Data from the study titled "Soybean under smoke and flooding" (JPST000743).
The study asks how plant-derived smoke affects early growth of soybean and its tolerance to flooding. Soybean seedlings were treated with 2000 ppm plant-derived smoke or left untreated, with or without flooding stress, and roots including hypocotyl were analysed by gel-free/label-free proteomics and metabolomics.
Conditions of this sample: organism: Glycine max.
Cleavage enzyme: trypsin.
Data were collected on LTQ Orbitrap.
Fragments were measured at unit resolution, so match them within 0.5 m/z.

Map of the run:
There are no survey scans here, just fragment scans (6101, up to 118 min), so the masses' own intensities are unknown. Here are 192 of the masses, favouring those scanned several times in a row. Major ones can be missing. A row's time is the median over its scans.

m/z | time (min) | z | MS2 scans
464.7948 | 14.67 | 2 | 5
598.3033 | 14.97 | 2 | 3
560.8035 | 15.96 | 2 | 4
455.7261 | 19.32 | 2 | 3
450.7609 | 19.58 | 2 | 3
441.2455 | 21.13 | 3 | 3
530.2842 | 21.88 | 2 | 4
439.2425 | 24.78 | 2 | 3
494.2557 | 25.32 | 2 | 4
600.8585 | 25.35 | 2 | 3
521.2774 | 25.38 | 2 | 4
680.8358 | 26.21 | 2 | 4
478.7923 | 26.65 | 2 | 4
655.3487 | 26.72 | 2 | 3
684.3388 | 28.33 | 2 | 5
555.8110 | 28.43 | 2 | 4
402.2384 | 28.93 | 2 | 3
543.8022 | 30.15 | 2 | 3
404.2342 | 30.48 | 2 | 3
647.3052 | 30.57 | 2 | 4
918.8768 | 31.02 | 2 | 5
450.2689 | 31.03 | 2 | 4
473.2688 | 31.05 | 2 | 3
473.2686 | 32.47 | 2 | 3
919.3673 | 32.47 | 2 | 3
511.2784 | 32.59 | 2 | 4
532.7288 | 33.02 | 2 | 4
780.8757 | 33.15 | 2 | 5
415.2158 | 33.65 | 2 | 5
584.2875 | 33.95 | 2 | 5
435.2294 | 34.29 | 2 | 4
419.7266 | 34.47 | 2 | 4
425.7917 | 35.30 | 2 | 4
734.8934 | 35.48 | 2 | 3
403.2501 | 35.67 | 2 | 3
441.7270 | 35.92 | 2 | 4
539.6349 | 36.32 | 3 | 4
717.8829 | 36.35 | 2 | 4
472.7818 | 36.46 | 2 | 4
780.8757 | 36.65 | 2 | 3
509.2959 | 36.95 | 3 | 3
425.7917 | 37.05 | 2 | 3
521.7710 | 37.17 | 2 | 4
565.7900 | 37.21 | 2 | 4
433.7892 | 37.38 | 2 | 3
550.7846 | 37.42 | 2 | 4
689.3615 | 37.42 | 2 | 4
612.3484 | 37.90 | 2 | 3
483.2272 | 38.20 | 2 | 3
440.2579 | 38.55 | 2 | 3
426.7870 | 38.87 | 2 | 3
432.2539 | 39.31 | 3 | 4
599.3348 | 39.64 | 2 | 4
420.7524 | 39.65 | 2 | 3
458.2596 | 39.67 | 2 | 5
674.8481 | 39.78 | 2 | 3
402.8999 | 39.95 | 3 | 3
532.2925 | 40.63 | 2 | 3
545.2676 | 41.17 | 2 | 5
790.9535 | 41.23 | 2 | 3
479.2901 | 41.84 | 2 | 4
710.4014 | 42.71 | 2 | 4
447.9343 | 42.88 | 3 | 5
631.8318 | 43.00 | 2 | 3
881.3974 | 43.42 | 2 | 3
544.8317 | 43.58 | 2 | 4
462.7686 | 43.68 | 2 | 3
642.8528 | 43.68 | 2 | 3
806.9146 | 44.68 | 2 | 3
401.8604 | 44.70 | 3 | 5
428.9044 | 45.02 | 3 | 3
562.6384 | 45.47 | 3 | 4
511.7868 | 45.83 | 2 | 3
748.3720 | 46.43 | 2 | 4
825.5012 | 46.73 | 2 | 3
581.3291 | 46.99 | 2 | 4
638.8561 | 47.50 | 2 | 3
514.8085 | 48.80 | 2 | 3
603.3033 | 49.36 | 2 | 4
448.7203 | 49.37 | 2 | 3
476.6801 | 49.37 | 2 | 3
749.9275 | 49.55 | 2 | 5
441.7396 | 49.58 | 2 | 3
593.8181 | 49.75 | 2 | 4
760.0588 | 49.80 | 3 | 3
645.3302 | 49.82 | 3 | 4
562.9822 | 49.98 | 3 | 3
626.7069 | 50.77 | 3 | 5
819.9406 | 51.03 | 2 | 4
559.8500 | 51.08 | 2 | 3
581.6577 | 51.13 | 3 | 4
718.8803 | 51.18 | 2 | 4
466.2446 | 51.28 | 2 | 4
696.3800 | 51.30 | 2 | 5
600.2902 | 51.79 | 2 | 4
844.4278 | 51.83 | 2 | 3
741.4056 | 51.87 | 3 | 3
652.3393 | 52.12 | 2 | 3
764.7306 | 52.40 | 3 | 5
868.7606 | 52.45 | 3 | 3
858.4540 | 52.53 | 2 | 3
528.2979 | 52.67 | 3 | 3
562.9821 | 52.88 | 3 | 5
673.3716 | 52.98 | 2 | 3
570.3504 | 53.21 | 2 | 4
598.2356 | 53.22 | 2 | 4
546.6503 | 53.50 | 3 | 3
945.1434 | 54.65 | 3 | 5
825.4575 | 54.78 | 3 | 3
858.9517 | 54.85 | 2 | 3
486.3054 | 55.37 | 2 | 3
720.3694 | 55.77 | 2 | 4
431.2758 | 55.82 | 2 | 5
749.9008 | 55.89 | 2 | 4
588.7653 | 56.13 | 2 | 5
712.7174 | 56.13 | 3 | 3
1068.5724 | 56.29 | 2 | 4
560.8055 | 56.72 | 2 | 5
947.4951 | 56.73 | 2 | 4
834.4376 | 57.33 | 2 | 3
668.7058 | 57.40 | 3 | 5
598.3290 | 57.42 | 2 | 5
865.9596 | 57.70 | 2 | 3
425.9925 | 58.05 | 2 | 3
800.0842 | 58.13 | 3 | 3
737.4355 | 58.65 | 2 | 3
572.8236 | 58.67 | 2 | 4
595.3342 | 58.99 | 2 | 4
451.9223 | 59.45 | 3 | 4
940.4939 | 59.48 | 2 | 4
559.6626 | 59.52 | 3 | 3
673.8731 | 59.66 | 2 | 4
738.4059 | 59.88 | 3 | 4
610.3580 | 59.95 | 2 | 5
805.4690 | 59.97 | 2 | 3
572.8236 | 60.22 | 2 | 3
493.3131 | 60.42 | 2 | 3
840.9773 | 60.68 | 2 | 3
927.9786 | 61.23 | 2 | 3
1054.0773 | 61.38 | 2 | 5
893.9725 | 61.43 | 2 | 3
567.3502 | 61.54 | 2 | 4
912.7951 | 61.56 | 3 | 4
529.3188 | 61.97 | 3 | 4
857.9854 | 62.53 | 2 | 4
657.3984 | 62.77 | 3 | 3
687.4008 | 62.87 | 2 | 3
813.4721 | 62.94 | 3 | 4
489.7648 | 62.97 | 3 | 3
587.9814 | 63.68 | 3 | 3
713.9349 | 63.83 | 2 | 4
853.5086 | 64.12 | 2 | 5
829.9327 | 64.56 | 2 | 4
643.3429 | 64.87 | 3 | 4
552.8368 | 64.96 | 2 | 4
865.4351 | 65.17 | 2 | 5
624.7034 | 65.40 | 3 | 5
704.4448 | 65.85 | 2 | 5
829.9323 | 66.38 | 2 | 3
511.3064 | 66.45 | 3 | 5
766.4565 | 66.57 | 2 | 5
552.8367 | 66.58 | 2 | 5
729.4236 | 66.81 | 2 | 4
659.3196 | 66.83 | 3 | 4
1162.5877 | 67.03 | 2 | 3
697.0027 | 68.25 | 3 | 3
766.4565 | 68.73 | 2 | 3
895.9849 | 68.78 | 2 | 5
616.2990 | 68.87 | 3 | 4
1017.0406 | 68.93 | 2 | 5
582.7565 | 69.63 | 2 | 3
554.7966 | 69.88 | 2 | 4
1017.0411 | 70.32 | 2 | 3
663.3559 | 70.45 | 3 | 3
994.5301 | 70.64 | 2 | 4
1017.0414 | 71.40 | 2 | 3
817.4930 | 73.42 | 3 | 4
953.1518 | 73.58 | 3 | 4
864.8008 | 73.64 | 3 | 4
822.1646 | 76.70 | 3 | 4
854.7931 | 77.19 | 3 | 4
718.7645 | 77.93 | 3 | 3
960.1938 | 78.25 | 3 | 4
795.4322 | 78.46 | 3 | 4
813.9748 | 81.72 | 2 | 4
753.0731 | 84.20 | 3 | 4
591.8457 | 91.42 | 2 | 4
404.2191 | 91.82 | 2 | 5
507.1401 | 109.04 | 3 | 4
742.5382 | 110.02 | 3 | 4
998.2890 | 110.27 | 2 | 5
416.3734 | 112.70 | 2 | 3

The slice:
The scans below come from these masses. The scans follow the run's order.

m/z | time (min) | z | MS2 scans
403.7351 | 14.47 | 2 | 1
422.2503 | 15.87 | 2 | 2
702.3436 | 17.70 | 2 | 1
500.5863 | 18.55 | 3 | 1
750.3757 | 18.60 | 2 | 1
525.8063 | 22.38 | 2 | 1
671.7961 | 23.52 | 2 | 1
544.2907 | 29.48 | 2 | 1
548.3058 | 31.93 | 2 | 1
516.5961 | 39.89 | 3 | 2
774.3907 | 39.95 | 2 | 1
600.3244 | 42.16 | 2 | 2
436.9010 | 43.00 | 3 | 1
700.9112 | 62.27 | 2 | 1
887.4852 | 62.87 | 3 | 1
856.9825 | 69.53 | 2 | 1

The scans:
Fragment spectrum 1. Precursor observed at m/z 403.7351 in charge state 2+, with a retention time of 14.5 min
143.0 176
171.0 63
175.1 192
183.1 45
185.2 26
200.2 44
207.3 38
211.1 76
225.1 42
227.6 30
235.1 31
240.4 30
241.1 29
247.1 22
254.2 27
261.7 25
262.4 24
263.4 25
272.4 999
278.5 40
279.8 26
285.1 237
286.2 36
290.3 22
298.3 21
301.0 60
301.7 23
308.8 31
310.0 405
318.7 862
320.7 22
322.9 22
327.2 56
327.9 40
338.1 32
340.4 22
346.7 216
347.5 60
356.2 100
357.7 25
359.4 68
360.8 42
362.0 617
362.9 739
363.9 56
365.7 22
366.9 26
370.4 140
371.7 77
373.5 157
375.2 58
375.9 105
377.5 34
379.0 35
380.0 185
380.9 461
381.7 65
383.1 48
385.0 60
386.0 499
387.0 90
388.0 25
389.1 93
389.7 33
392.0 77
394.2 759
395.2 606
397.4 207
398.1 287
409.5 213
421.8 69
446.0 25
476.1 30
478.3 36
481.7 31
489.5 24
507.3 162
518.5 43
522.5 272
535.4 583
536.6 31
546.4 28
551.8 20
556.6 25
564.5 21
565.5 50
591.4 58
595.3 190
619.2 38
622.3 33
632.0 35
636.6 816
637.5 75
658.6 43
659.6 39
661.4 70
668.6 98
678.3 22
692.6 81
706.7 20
Candidate: GINLHPR 0.95
Fragment matches:
272.4 y2
318.7 y5^2
636.6 y5
535.4 b5
522.5 y4
285.1 b3
409.5 y3
175.1 y1
370.4 a4
637.5 y5+i

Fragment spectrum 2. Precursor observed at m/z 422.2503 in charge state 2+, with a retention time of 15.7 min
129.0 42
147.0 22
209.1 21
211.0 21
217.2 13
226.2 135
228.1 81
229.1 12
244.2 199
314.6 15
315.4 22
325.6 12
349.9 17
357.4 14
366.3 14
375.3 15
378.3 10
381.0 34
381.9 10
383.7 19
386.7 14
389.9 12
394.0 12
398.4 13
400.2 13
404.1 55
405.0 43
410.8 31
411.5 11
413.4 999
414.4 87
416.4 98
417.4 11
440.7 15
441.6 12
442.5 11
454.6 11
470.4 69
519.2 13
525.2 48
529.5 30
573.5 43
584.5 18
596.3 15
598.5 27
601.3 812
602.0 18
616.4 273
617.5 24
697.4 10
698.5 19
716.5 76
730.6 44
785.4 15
Candidate: INSLPTAK 0.85 / KDATLAPK 0.10
Fragment matches, assuming the first:
413.4 precursor-H2O^2
616.4 y6
416.4 y4
228.1 b2
525.2 b5
730.6 y7
529.5 y5
617.5 y6+i
315.4 b3
211.0 b2-NH3
417.4 y4+i

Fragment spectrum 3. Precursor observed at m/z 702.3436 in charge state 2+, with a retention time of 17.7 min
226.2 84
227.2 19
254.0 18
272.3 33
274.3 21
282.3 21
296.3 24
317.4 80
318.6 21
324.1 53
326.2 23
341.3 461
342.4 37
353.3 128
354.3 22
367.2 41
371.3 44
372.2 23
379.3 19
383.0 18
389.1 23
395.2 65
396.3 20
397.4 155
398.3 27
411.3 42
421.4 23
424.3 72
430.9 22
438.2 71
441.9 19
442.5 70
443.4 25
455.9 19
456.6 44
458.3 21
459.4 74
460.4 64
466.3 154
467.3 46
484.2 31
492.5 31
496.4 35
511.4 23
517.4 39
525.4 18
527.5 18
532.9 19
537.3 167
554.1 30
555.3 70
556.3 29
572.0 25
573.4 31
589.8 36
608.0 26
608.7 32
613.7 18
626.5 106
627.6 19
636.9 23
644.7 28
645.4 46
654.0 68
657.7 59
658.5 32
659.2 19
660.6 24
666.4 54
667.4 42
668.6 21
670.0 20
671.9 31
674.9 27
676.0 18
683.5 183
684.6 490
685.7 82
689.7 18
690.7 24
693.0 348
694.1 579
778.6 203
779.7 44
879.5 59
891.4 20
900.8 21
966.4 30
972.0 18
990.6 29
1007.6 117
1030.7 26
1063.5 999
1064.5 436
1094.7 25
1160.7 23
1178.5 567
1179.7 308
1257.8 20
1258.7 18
Candidate: PQDPSTPNAVSYK 0.99
Fragment matches:
1178.5 y11
341.3 b3
693.0 precursor-H2O^2
1179.7 y11+i
778.6 y7
397.4 y3
1007.6 b10
626.5 b6
226.2 b2
654.0 y12^2
879.5 y8
779.7 y7+i
496.4 y4
990.6 b10-NH3
398.3 y3+i
1094.7 b11
421.4 b4-NH3
1160.7 y11-H2O
1257.8 b12
627.6 b6+i
1258.7 b12+i

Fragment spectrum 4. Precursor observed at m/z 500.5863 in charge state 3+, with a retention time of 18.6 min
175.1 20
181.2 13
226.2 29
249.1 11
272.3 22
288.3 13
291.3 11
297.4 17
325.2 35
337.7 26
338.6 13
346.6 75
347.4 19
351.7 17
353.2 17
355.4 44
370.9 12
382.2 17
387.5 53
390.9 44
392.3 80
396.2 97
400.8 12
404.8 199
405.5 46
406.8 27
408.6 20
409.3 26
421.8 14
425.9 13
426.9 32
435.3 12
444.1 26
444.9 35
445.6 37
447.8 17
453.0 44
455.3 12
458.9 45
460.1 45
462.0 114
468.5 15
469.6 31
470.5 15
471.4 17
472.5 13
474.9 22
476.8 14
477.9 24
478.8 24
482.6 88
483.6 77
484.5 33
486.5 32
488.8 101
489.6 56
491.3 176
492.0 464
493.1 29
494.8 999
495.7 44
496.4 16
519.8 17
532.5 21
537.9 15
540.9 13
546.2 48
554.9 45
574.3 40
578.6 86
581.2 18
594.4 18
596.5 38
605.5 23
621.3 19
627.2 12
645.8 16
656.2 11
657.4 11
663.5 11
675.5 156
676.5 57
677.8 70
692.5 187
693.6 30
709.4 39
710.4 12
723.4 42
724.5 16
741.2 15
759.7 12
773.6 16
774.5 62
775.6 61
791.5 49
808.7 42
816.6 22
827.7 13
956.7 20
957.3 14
Candidate: DSHGIAQVNSVTGSK 0.99
Fragment matches:
494.8 precursor-H2O^3
404.8 b8^2
692.5 y7
491.3 y5
462.0 b9^2
578.6 y6
392.3 y4
791.5 y8
554.9 b11^2
709.4 b7
693.6 y7+i
605.5 b12^2
710.4 b7+i

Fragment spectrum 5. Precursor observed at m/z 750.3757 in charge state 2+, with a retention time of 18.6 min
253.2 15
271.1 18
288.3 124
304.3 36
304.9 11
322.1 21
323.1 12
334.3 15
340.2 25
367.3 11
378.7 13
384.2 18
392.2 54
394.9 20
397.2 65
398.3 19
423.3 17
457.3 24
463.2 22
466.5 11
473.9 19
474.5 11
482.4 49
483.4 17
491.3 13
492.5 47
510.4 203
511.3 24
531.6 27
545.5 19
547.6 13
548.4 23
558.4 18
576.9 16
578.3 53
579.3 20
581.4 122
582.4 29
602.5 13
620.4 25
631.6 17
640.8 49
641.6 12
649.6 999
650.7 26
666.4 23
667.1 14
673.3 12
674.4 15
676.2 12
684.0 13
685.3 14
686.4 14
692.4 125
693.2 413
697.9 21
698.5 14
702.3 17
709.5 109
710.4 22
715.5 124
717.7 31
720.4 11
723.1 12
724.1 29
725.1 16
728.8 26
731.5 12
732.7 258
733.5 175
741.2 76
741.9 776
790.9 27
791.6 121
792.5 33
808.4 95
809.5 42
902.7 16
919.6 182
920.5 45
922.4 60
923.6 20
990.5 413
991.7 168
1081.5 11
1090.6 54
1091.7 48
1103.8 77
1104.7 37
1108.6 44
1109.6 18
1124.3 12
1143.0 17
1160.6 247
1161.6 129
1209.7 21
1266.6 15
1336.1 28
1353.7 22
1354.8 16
Same neutral mass as scan 4, in a different charge state and at about the same time. Recurring here: scan 4's b7, y4, y6 and y8.
Candidate: DSHGIAQVNSVTGSK 0.99
Fragment matches:
649.6 y13^2
693.2 y14^2
990.5 y10
1160.6 y12
510.4 b5
919.6 y9
991.7 y10+i
1161.6 y12+i
692.4 y7 or b7-NH3
581.4 b6
791.6 y8
709.5 b7
808.4 b8
1103.8 y11
397.2 b4
922.4 b9
1090.6 b11-H2O
392.2 y4
578.3 y6
482.4 a5
920.5 y9+i
1108.6 b11
809.5 b8+i
1104.7 y11+i
792.5 y8+i
582.4 b6+i
340.2 b3
511.3 b5+i
710.4 b7+i
1353.7 b14
1209.7 b12
322.1 b3-H2O
579.3 y6+i
923.6 b9+i
398.3 b4+i
1109.6 b11+i
1354.8 b14+i

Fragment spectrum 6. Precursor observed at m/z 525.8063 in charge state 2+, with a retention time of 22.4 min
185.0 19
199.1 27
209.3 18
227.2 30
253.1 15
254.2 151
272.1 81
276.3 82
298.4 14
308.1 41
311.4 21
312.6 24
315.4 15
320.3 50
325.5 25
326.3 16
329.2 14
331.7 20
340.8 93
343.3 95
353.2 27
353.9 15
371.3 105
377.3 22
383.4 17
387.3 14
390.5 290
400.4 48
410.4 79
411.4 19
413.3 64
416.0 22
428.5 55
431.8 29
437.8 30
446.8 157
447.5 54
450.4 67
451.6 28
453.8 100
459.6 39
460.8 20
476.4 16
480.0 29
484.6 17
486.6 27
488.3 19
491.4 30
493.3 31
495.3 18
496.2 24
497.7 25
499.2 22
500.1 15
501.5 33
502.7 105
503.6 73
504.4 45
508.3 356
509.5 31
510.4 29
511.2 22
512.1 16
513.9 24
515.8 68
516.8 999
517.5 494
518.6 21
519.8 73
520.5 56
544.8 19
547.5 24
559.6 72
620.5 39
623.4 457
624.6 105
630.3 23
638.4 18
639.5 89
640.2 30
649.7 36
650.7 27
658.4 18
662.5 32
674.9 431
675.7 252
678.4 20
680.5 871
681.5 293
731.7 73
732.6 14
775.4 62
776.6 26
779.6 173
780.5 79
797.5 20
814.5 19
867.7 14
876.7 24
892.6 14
Candidate: GTLVGPLHTR 0.99
Fragment matches:
516.8 precursor-H2O^2
680.5 y6
623.4 y5
681.5 y6+i
390.5 y7^2
779.6 y7
446.8 y8^2
254.2 b3-H2O
371.3 b4
343.3 a4
340.8 y6^2
276.3 y2
272.1 b3
410.4 b5-H2O
780.5 y7+i
413.3 y3
775.4 b8
428.5 b5
620.5 b7-H2O
662.5 y6-H2O
353.2 b4-H2O
776.6 b8+i
411.4 b5-H2O+i

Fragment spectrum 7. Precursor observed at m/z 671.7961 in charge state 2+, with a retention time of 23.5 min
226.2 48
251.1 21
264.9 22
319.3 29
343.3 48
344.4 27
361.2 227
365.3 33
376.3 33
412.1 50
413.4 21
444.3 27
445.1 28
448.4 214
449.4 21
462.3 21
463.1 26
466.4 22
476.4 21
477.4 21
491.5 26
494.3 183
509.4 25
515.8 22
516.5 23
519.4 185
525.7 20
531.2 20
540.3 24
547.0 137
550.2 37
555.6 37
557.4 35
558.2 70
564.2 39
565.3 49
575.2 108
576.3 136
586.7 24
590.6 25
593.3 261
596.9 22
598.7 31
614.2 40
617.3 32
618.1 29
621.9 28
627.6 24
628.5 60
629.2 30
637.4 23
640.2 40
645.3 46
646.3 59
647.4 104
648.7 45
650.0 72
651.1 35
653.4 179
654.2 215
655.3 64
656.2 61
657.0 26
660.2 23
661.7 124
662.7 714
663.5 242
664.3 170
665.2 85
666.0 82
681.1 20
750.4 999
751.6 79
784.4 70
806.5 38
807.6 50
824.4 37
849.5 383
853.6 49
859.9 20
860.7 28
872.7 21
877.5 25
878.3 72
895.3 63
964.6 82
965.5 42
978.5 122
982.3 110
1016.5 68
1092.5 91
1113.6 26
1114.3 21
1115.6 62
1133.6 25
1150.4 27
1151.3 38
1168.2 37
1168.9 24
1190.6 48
Candidate: YSNEVAC[Carbamidomethyl]ASWR 0.99
Fragment matches:
750.4 y6
662.7 precursor-H2O^2
849.5 y7
593.3 b5
361.2 y2
448.4 y3
519.4 y4
494.3 b4
547.0 y9^2
576.3 b5-NH3
978.5 y8
982.3 b9
575.2 b5-H2O
647.4 b6-NH3
1092.5 y9
646.3 b6-H2O
565.3 a5
824.4 b7
365.3 b3
1150.4 b10-H2O
449.4 y3+i
251.1 b2

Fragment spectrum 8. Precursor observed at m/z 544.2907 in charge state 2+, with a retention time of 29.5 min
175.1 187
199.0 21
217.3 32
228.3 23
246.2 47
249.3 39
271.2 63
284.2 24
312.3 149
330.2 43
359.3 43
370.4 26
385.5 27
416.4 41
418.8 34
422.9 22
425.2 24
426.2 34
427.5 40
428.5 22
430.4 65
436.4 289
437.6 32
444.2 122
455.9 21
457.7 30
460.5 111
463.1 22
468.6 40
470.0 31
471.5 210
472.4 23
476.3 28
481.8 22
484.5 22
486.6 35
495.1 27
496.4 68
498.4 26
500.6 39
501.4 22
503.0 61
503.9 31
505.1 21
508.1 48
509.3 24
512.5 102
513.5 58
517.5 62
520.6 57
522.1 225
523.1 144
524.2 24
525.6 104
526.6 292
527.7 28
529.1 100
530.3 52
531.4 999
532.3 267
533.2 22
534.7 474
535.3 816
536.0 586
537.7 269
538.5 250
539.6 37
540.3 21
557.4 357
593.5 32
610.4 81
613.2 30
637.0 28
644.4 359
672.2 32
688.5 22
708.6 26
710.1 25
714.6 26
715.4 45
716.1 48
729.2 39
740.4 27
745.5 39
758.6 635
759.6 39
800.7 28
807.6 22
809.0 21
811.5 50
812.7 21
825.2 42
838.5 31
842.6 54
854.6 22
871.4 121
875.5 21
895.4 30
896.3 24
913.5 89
Candidate: DTININ[Deamidated]GLAR 0.99
Fragment matches:
531.4 y5
535.3 precursor-H2O^2
758.6 y7
644.4 y6
557.4 b5
436.4 y8^2
532.3 y5+i
175.1 y1
312.3 b3-H2O
444.2 b4
871.4 y8
913.5 b9
842.6 b8
246.2 y2
330.2 b3
359.3 y3
759.6 y7+i
426.2 b4-H2O
217.3 b2
199.0 b2-H2O
540.3 b5-NH3

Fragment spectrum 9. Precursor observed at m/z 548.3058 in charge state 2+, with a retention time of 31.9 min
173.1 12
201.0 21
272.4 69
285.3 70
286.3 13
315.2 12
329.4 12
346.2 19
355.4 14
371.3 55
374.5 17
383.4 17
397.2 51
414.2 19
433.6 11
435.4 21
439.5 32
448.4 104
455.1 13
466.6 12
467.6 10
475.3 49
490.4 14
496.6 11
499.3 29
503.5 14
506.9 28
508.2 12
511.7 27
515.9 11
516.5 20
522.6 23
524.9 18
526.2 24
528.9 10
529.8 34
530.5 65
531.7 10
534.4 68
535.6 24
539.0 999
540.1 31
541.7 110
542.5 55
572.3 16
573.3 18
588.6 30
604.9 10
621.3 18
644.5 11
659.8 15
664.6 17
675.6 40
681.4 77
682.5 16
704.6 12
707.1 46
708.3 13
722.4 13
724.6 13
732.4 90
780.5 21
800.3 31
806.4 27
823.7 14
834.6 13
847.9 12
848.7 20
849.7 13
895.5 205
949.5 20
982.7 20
Candidate: LSYGSITNLK 0.99
Fragment matches:
539.0 precursor-H2O^2
895.5 y8
448.4 y8^2
732.4 y7
475.3 y4
675.6 y6
201.0 b2

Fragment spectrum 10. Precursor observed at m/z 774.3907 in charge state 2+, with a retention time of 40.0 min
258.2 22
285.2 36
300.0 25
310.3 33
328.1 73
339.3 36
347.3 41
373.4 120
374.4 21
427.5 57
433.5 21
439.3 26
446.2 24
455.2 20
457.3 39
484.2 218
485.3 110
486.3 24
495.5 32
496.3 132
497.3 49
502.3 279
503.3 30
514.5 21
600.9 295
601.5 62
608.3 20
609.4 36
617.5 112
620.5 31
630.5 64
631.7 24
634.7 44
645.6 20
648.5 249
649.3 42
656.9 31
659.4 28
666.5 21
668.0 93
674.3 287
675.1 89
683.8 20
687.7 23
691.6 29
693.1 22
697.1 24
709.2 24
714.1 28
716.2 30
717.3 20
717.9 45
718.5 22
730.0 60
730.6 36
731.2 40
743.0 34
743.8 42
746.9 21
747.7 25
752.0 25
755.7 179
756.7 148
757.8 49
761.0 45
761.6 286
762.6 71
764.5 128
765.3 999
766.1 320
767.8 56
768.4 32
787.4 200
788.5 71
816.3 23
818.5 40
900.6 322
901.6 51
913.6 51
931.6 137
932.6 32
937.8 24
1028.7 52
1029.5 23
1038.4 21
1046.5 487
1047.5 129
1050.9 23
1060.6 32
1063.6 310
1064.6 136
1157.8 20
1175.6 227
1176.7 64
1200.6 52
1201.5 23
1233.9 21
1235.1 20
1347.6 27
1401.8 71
Candidate: LSFHYIGLDEPEK 0.99
Fragment matches:
765.3 precursor-H2O^2
1046.5 b9
900.6 y8
1063.6 y9
600.9 y10^2
674.3 y11^2
761.6 b6
502.3 y4
648.5 b5
1175.6 b10
484.2 y4-H2O
787.4 y7
931.6 b8
1064.6 y9+i
1047.5 b9+i
373.4 y3
617.5 y5
762.6 b6+i
788.5 y7+i
1401.8 b12
630.5 b5-H2O
1176.7 b10+i
1200.6 y10
1028.7 b9-H2O
913.6 b8-H2O
901.6 y8+i
649.3 b5+i
818.5 b7
457.3 a4
932.6 b8+i
503.3 y4+i
1347.6 y11
1201.5 y10+i
374.4 y3+i

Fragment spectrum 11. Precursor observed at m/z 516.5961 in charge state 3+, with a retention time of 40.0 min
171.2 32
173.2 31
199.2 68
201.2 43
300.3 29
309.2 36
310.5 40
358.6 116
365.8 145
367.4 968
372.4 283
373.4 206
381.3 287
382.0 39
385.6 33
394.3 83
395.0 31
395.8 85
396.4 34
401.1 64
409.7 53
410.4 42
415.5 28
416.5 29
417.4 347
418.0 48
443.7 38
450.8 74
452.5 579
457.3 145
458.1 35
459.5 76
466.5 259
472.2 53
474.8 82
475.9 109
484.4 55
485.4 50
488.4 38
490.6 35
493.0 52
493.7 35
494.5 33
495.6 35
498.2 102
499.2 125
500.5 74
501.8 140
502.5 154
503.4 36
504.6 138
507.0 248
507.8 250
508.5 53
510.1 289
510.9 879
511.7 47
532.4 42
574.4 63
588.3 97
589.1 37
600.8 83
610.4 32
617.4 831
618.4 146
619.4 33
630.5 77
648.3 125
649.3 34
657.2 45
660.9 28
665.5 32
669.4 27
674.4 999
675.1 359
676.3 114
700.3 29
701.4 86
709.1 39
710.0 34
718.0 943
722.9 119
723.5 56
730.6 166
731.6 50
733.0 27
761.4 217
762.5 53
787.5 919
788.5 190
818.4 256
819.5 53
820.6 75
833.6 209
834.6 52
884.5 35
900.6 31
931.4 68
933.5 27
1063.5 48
Same neutral mass as scan 10, in a different charge state and at about the same time. Shared peaks include scan 10's b7, y4, y5, y7, y8, y9, y10^2 and y11^2.
Candidate: LSFHYIGLDEPEK 0.99
Fragment matches:
674.4 y11^2
718.0 y12^2
787.5 y7
510.9 precursor-H2O^3
617.4 y5
381.3 b6^2
372.4 b6-H2O^2
466.5 b8^2
818.4 b7
761.4 b6
788.5 y7+i
730.6 y6
502.5 y4
618.4 y5+i
365.8 y6^2
457.3 b8-H2O^2 or a4
648.3 b5
588.3 b10^2
701.4 b12^2
394.3 y7^2
600.8 y10^2
450.8 y8^2
819.5 b7+i
762.5 b6+i
731.6 y6+i
1063.5 y9
201.2 b2
532.4 y9^2
503.4 y4+i
649.3 b5+i
173.2 a2
900.6 y8

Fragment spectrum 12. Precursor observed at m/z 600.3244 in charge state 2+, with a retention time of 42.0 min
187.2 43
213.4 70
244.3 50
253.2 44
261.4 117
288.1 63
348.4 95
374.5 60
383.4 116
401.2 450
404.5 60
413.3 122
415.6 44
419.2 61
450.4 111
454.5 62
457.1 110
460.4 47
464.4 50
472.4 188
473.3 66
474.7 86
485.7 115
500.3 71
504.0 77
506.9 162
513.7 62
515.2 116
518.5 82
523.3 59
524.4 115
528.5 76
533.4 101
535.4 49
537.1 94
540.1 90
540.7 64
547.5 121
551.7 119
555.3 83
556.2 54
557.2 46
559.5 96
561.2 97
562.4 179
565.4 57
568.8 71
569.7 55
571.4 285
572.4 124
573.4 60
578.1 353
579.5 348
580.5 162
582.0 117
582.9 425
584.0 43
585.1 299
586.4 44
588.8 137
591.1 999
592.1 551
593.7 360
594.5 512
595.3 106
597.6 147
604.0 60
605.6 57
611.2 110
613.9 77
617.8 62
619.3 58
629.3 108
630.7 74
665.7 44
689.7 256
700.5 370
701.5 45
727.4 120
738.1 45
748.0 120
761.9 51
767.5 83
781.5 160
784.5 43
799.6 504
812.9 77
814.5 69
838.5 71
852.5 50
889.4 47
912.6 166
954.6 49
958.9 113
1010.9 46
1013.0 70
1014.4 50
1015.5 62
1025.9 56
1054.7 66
Candidate: WTIVEGLPER 0.98
Fragment matches:
591.1 precursor-H2O^2
799.6 y7
401.2 y3 or b3
700.5 y6
571.4 y5
472.4 a4
912.6 y8
781.5 b7-H2O or y7-H2O
572.4 y5+i
383.4 b3-H2O
457.1 y8^2
500.3 b4
288.1 b2
701.5 y6+i

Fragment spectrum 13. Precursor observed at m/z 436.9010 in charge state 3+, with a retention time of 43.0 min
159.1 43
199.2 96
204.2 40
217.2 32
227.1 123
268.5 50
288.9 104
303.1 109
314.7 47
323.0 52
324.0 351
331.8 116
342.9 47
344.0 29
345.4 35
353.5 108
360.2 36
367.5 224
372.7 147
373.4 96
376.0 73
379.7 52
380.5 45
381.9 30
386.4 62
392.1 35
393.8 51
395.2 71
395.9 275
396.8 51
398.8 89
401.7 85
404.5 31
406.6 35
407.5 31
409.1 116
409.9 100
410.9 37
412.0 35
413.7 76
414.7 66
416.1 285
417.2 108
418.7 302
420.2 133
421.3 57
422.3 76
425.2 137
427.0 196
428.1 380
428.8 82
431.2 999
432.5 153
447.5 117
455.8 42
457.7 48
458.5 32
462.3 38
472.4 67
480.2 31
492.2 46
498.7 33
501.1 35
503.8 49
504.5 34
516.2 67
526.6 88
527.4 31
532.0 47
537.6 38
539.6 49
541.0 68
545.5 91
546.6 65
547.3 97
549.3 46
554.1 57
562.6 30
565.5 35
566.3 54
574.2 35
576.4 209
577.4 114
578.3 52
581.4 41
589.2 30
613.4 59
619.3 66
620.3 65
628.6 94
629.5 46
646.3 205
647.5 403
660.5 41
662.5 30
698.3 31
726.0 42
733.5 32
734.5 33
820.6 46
Candidate: AWHLGPAC[Carbamidomethyl]LVGK 0.99
Fragment matches:
431.2 precursor-H2O^3
647.5 y6
324.0 y6^2
416.1 y4
367.5 b7^2
576.4 y5
372.7 y7^2
447.5 b8^2
331.8 b6^2
303.1 y3
417.2 y4+i
288.9 y5^2
547.3 b5-H2O
526.6 y10^2
401.7 y8^2
395.2 b3
159.1 imm(W)
204.2 y2
733.5 b7

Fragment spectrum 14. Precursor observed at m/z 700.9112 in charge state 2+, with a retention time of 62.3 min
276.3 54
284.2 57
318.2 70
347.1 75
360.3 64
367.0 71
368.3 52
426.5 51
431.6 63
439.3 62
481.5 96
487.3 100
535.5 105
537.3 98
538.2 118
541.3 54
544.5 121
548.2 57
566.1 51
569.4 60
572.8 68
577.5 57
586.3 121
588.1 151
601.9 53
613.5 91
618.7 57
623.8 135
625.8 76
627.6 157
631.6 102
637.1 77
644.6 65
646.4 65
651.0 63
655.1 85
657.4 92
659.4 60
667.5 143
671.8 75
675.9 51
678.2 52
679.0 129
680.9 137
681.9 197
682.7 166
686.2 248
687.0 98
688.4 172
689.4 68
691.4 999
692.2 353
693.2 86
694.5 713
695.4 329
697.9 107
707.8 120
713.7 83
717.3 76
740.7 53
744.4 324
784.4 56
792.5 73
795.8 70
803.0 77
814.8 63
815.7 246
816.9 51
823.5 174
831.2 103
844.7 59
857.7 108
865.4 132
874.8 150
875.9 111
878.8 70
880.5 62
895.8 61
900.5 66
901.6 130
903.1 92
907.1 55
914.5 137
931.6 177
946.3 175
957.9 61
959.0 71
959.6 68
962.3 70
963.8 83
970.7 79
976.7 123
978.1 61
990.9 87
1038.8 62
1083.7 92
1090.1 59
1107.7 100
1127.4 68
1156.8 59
Candidate: FPELVALSLLGNK 0.99
Fragment matches:
744.4 y7
627.6 y12^2
914.5 y9
586.3 b5
544.5 y5
487.3 b4
657.4 b6
1083.7 b10
970.7 b9
318.2 y3

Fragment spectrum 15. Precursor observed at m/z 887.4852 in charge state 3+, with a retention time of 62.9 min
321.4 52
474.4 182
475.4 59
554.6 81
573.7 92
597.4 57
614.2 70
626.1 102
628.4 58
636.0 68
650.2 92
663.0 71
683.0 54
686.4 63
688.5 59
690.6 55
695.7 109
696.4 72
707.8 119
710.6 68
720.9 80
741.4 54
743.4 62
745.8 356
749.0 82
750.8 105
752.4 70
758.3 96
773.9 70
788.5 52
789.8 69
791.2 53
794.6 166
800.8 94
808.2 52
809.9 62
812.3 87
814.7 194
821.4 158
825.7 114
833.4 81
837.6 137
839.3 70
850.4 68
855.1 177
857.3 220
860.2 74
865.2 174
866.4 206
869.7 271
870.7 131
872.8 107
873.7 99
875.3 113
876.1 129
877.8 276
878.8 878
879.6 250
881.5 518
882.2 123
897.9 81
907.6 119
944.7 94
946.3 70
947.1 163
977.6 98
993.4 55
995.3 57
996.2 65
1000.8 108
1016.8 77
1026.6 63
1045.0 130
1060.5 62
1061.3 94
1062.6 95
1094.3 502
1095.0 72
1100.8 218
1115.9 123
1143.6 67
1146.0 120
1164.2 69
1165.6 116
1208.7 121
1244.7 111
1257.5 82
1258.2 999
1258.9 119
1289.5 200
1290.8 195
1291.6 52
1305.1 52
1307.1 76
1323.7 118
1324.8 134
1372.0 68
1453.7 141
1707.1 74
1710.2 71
Candidate: SPSPLLLPAQDAVTPLSEAEAVDLVK 0.50
Fragment matches:
881.5 precursor-H2O^3
1094.3 b22^2
1289.5 b13
474.4 y4
1045.0 b21^2
800.8 b16^2
944.7 b19^2
1257.5 b25^2
636.0 y12^2
686.4 y13^2
1060.5 y10
475.4 y4+i
690.6 b7-H2O

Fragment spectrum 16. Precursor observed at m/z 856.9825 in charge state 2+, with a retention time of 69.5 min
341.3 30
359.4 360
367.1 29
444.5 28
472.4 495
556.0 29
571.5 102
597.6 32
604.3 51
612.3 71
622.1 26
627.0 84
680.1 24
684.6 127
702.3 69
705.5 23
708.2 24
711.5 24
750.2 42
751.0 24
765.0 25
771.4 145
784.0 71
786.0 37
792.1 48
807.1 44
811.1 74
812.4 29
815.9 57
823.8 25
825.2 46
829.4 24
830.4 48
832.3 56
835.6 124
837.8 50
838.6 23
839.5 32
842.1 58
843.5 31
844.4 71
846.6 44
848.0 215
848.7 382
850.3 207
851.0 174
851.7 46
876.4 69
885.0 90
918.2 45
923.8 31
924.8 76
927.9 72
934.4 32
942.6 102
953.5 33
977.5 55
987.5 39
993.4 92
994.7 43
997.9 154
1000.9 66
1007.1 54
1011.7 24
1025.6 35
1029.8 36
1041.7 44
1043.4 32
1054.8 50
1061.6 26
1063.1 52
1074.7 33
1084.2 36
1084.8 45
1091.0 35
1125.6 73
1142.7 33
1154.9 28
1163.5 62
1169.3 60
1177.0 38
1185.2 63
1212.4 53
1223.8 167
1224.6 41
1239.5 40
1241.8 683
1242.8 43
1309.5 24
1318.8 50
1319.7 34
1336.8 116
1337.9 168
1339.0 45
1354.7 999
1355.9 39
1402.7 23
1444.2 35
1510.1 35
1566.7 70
Candidate: VTNWGASILSLVIPDK 0.99
Fragment matches:
1354.7 b13
1241.8 b12
472.4 y4
359.4 y3
848.0 precursor-H2O^2
1337.9 b13-NH3
1223.8 b12-H2O
997.9 y9
771.4 y7
684.6 y6
1336.8 b13-H2O
571.5 y5
942.6 b9
612.3 b6-NH3
1339.0 b13-NH3+i
1084.8 y10
1242.8 b12+i
1224.6 b12-H2O+i
1355.9 b13+i
1029.8 b10
1142.7 b11
341.3 y3-H2O
1011.7 b10-H2O
829.4 b8

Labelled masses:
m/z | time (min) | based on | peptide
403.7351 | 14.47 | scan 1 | GINLHPR
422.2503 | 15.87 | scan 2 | INSLPTAK
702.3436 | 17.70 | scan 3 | PQDPSTPNAVSYK
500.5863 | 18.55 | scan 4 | DSHGIAQVNSVTGSK
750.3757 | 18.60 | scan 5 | DSHGIAQVNSVTGSK
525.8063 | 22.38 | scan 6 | GTLVGPLHTR
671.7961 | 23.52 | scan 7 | YSNEVAC[Carbamidomethyl]ASWR
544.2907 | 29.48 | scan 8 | DTININ[Deamidated]GLAR
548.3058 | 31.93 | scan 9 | LSYGSITNLK
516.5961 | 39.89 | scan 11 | LSFHYIGLDEPEK
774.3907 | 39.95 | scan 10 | LSFHYIGLDEPEK
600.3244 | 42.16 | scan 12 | WTIVEGLPER
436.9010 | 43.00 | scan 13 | AWHLGPAC[Carbamidomethyl]LVGK
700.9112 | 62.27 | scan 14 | FPELVALSLLGNK
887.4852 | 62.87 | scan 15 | SPSPLLLPAQDAVTPLSEAEAVDLVK (uncertain)
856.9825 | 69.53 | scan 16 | VTNWGASILSLVIPDK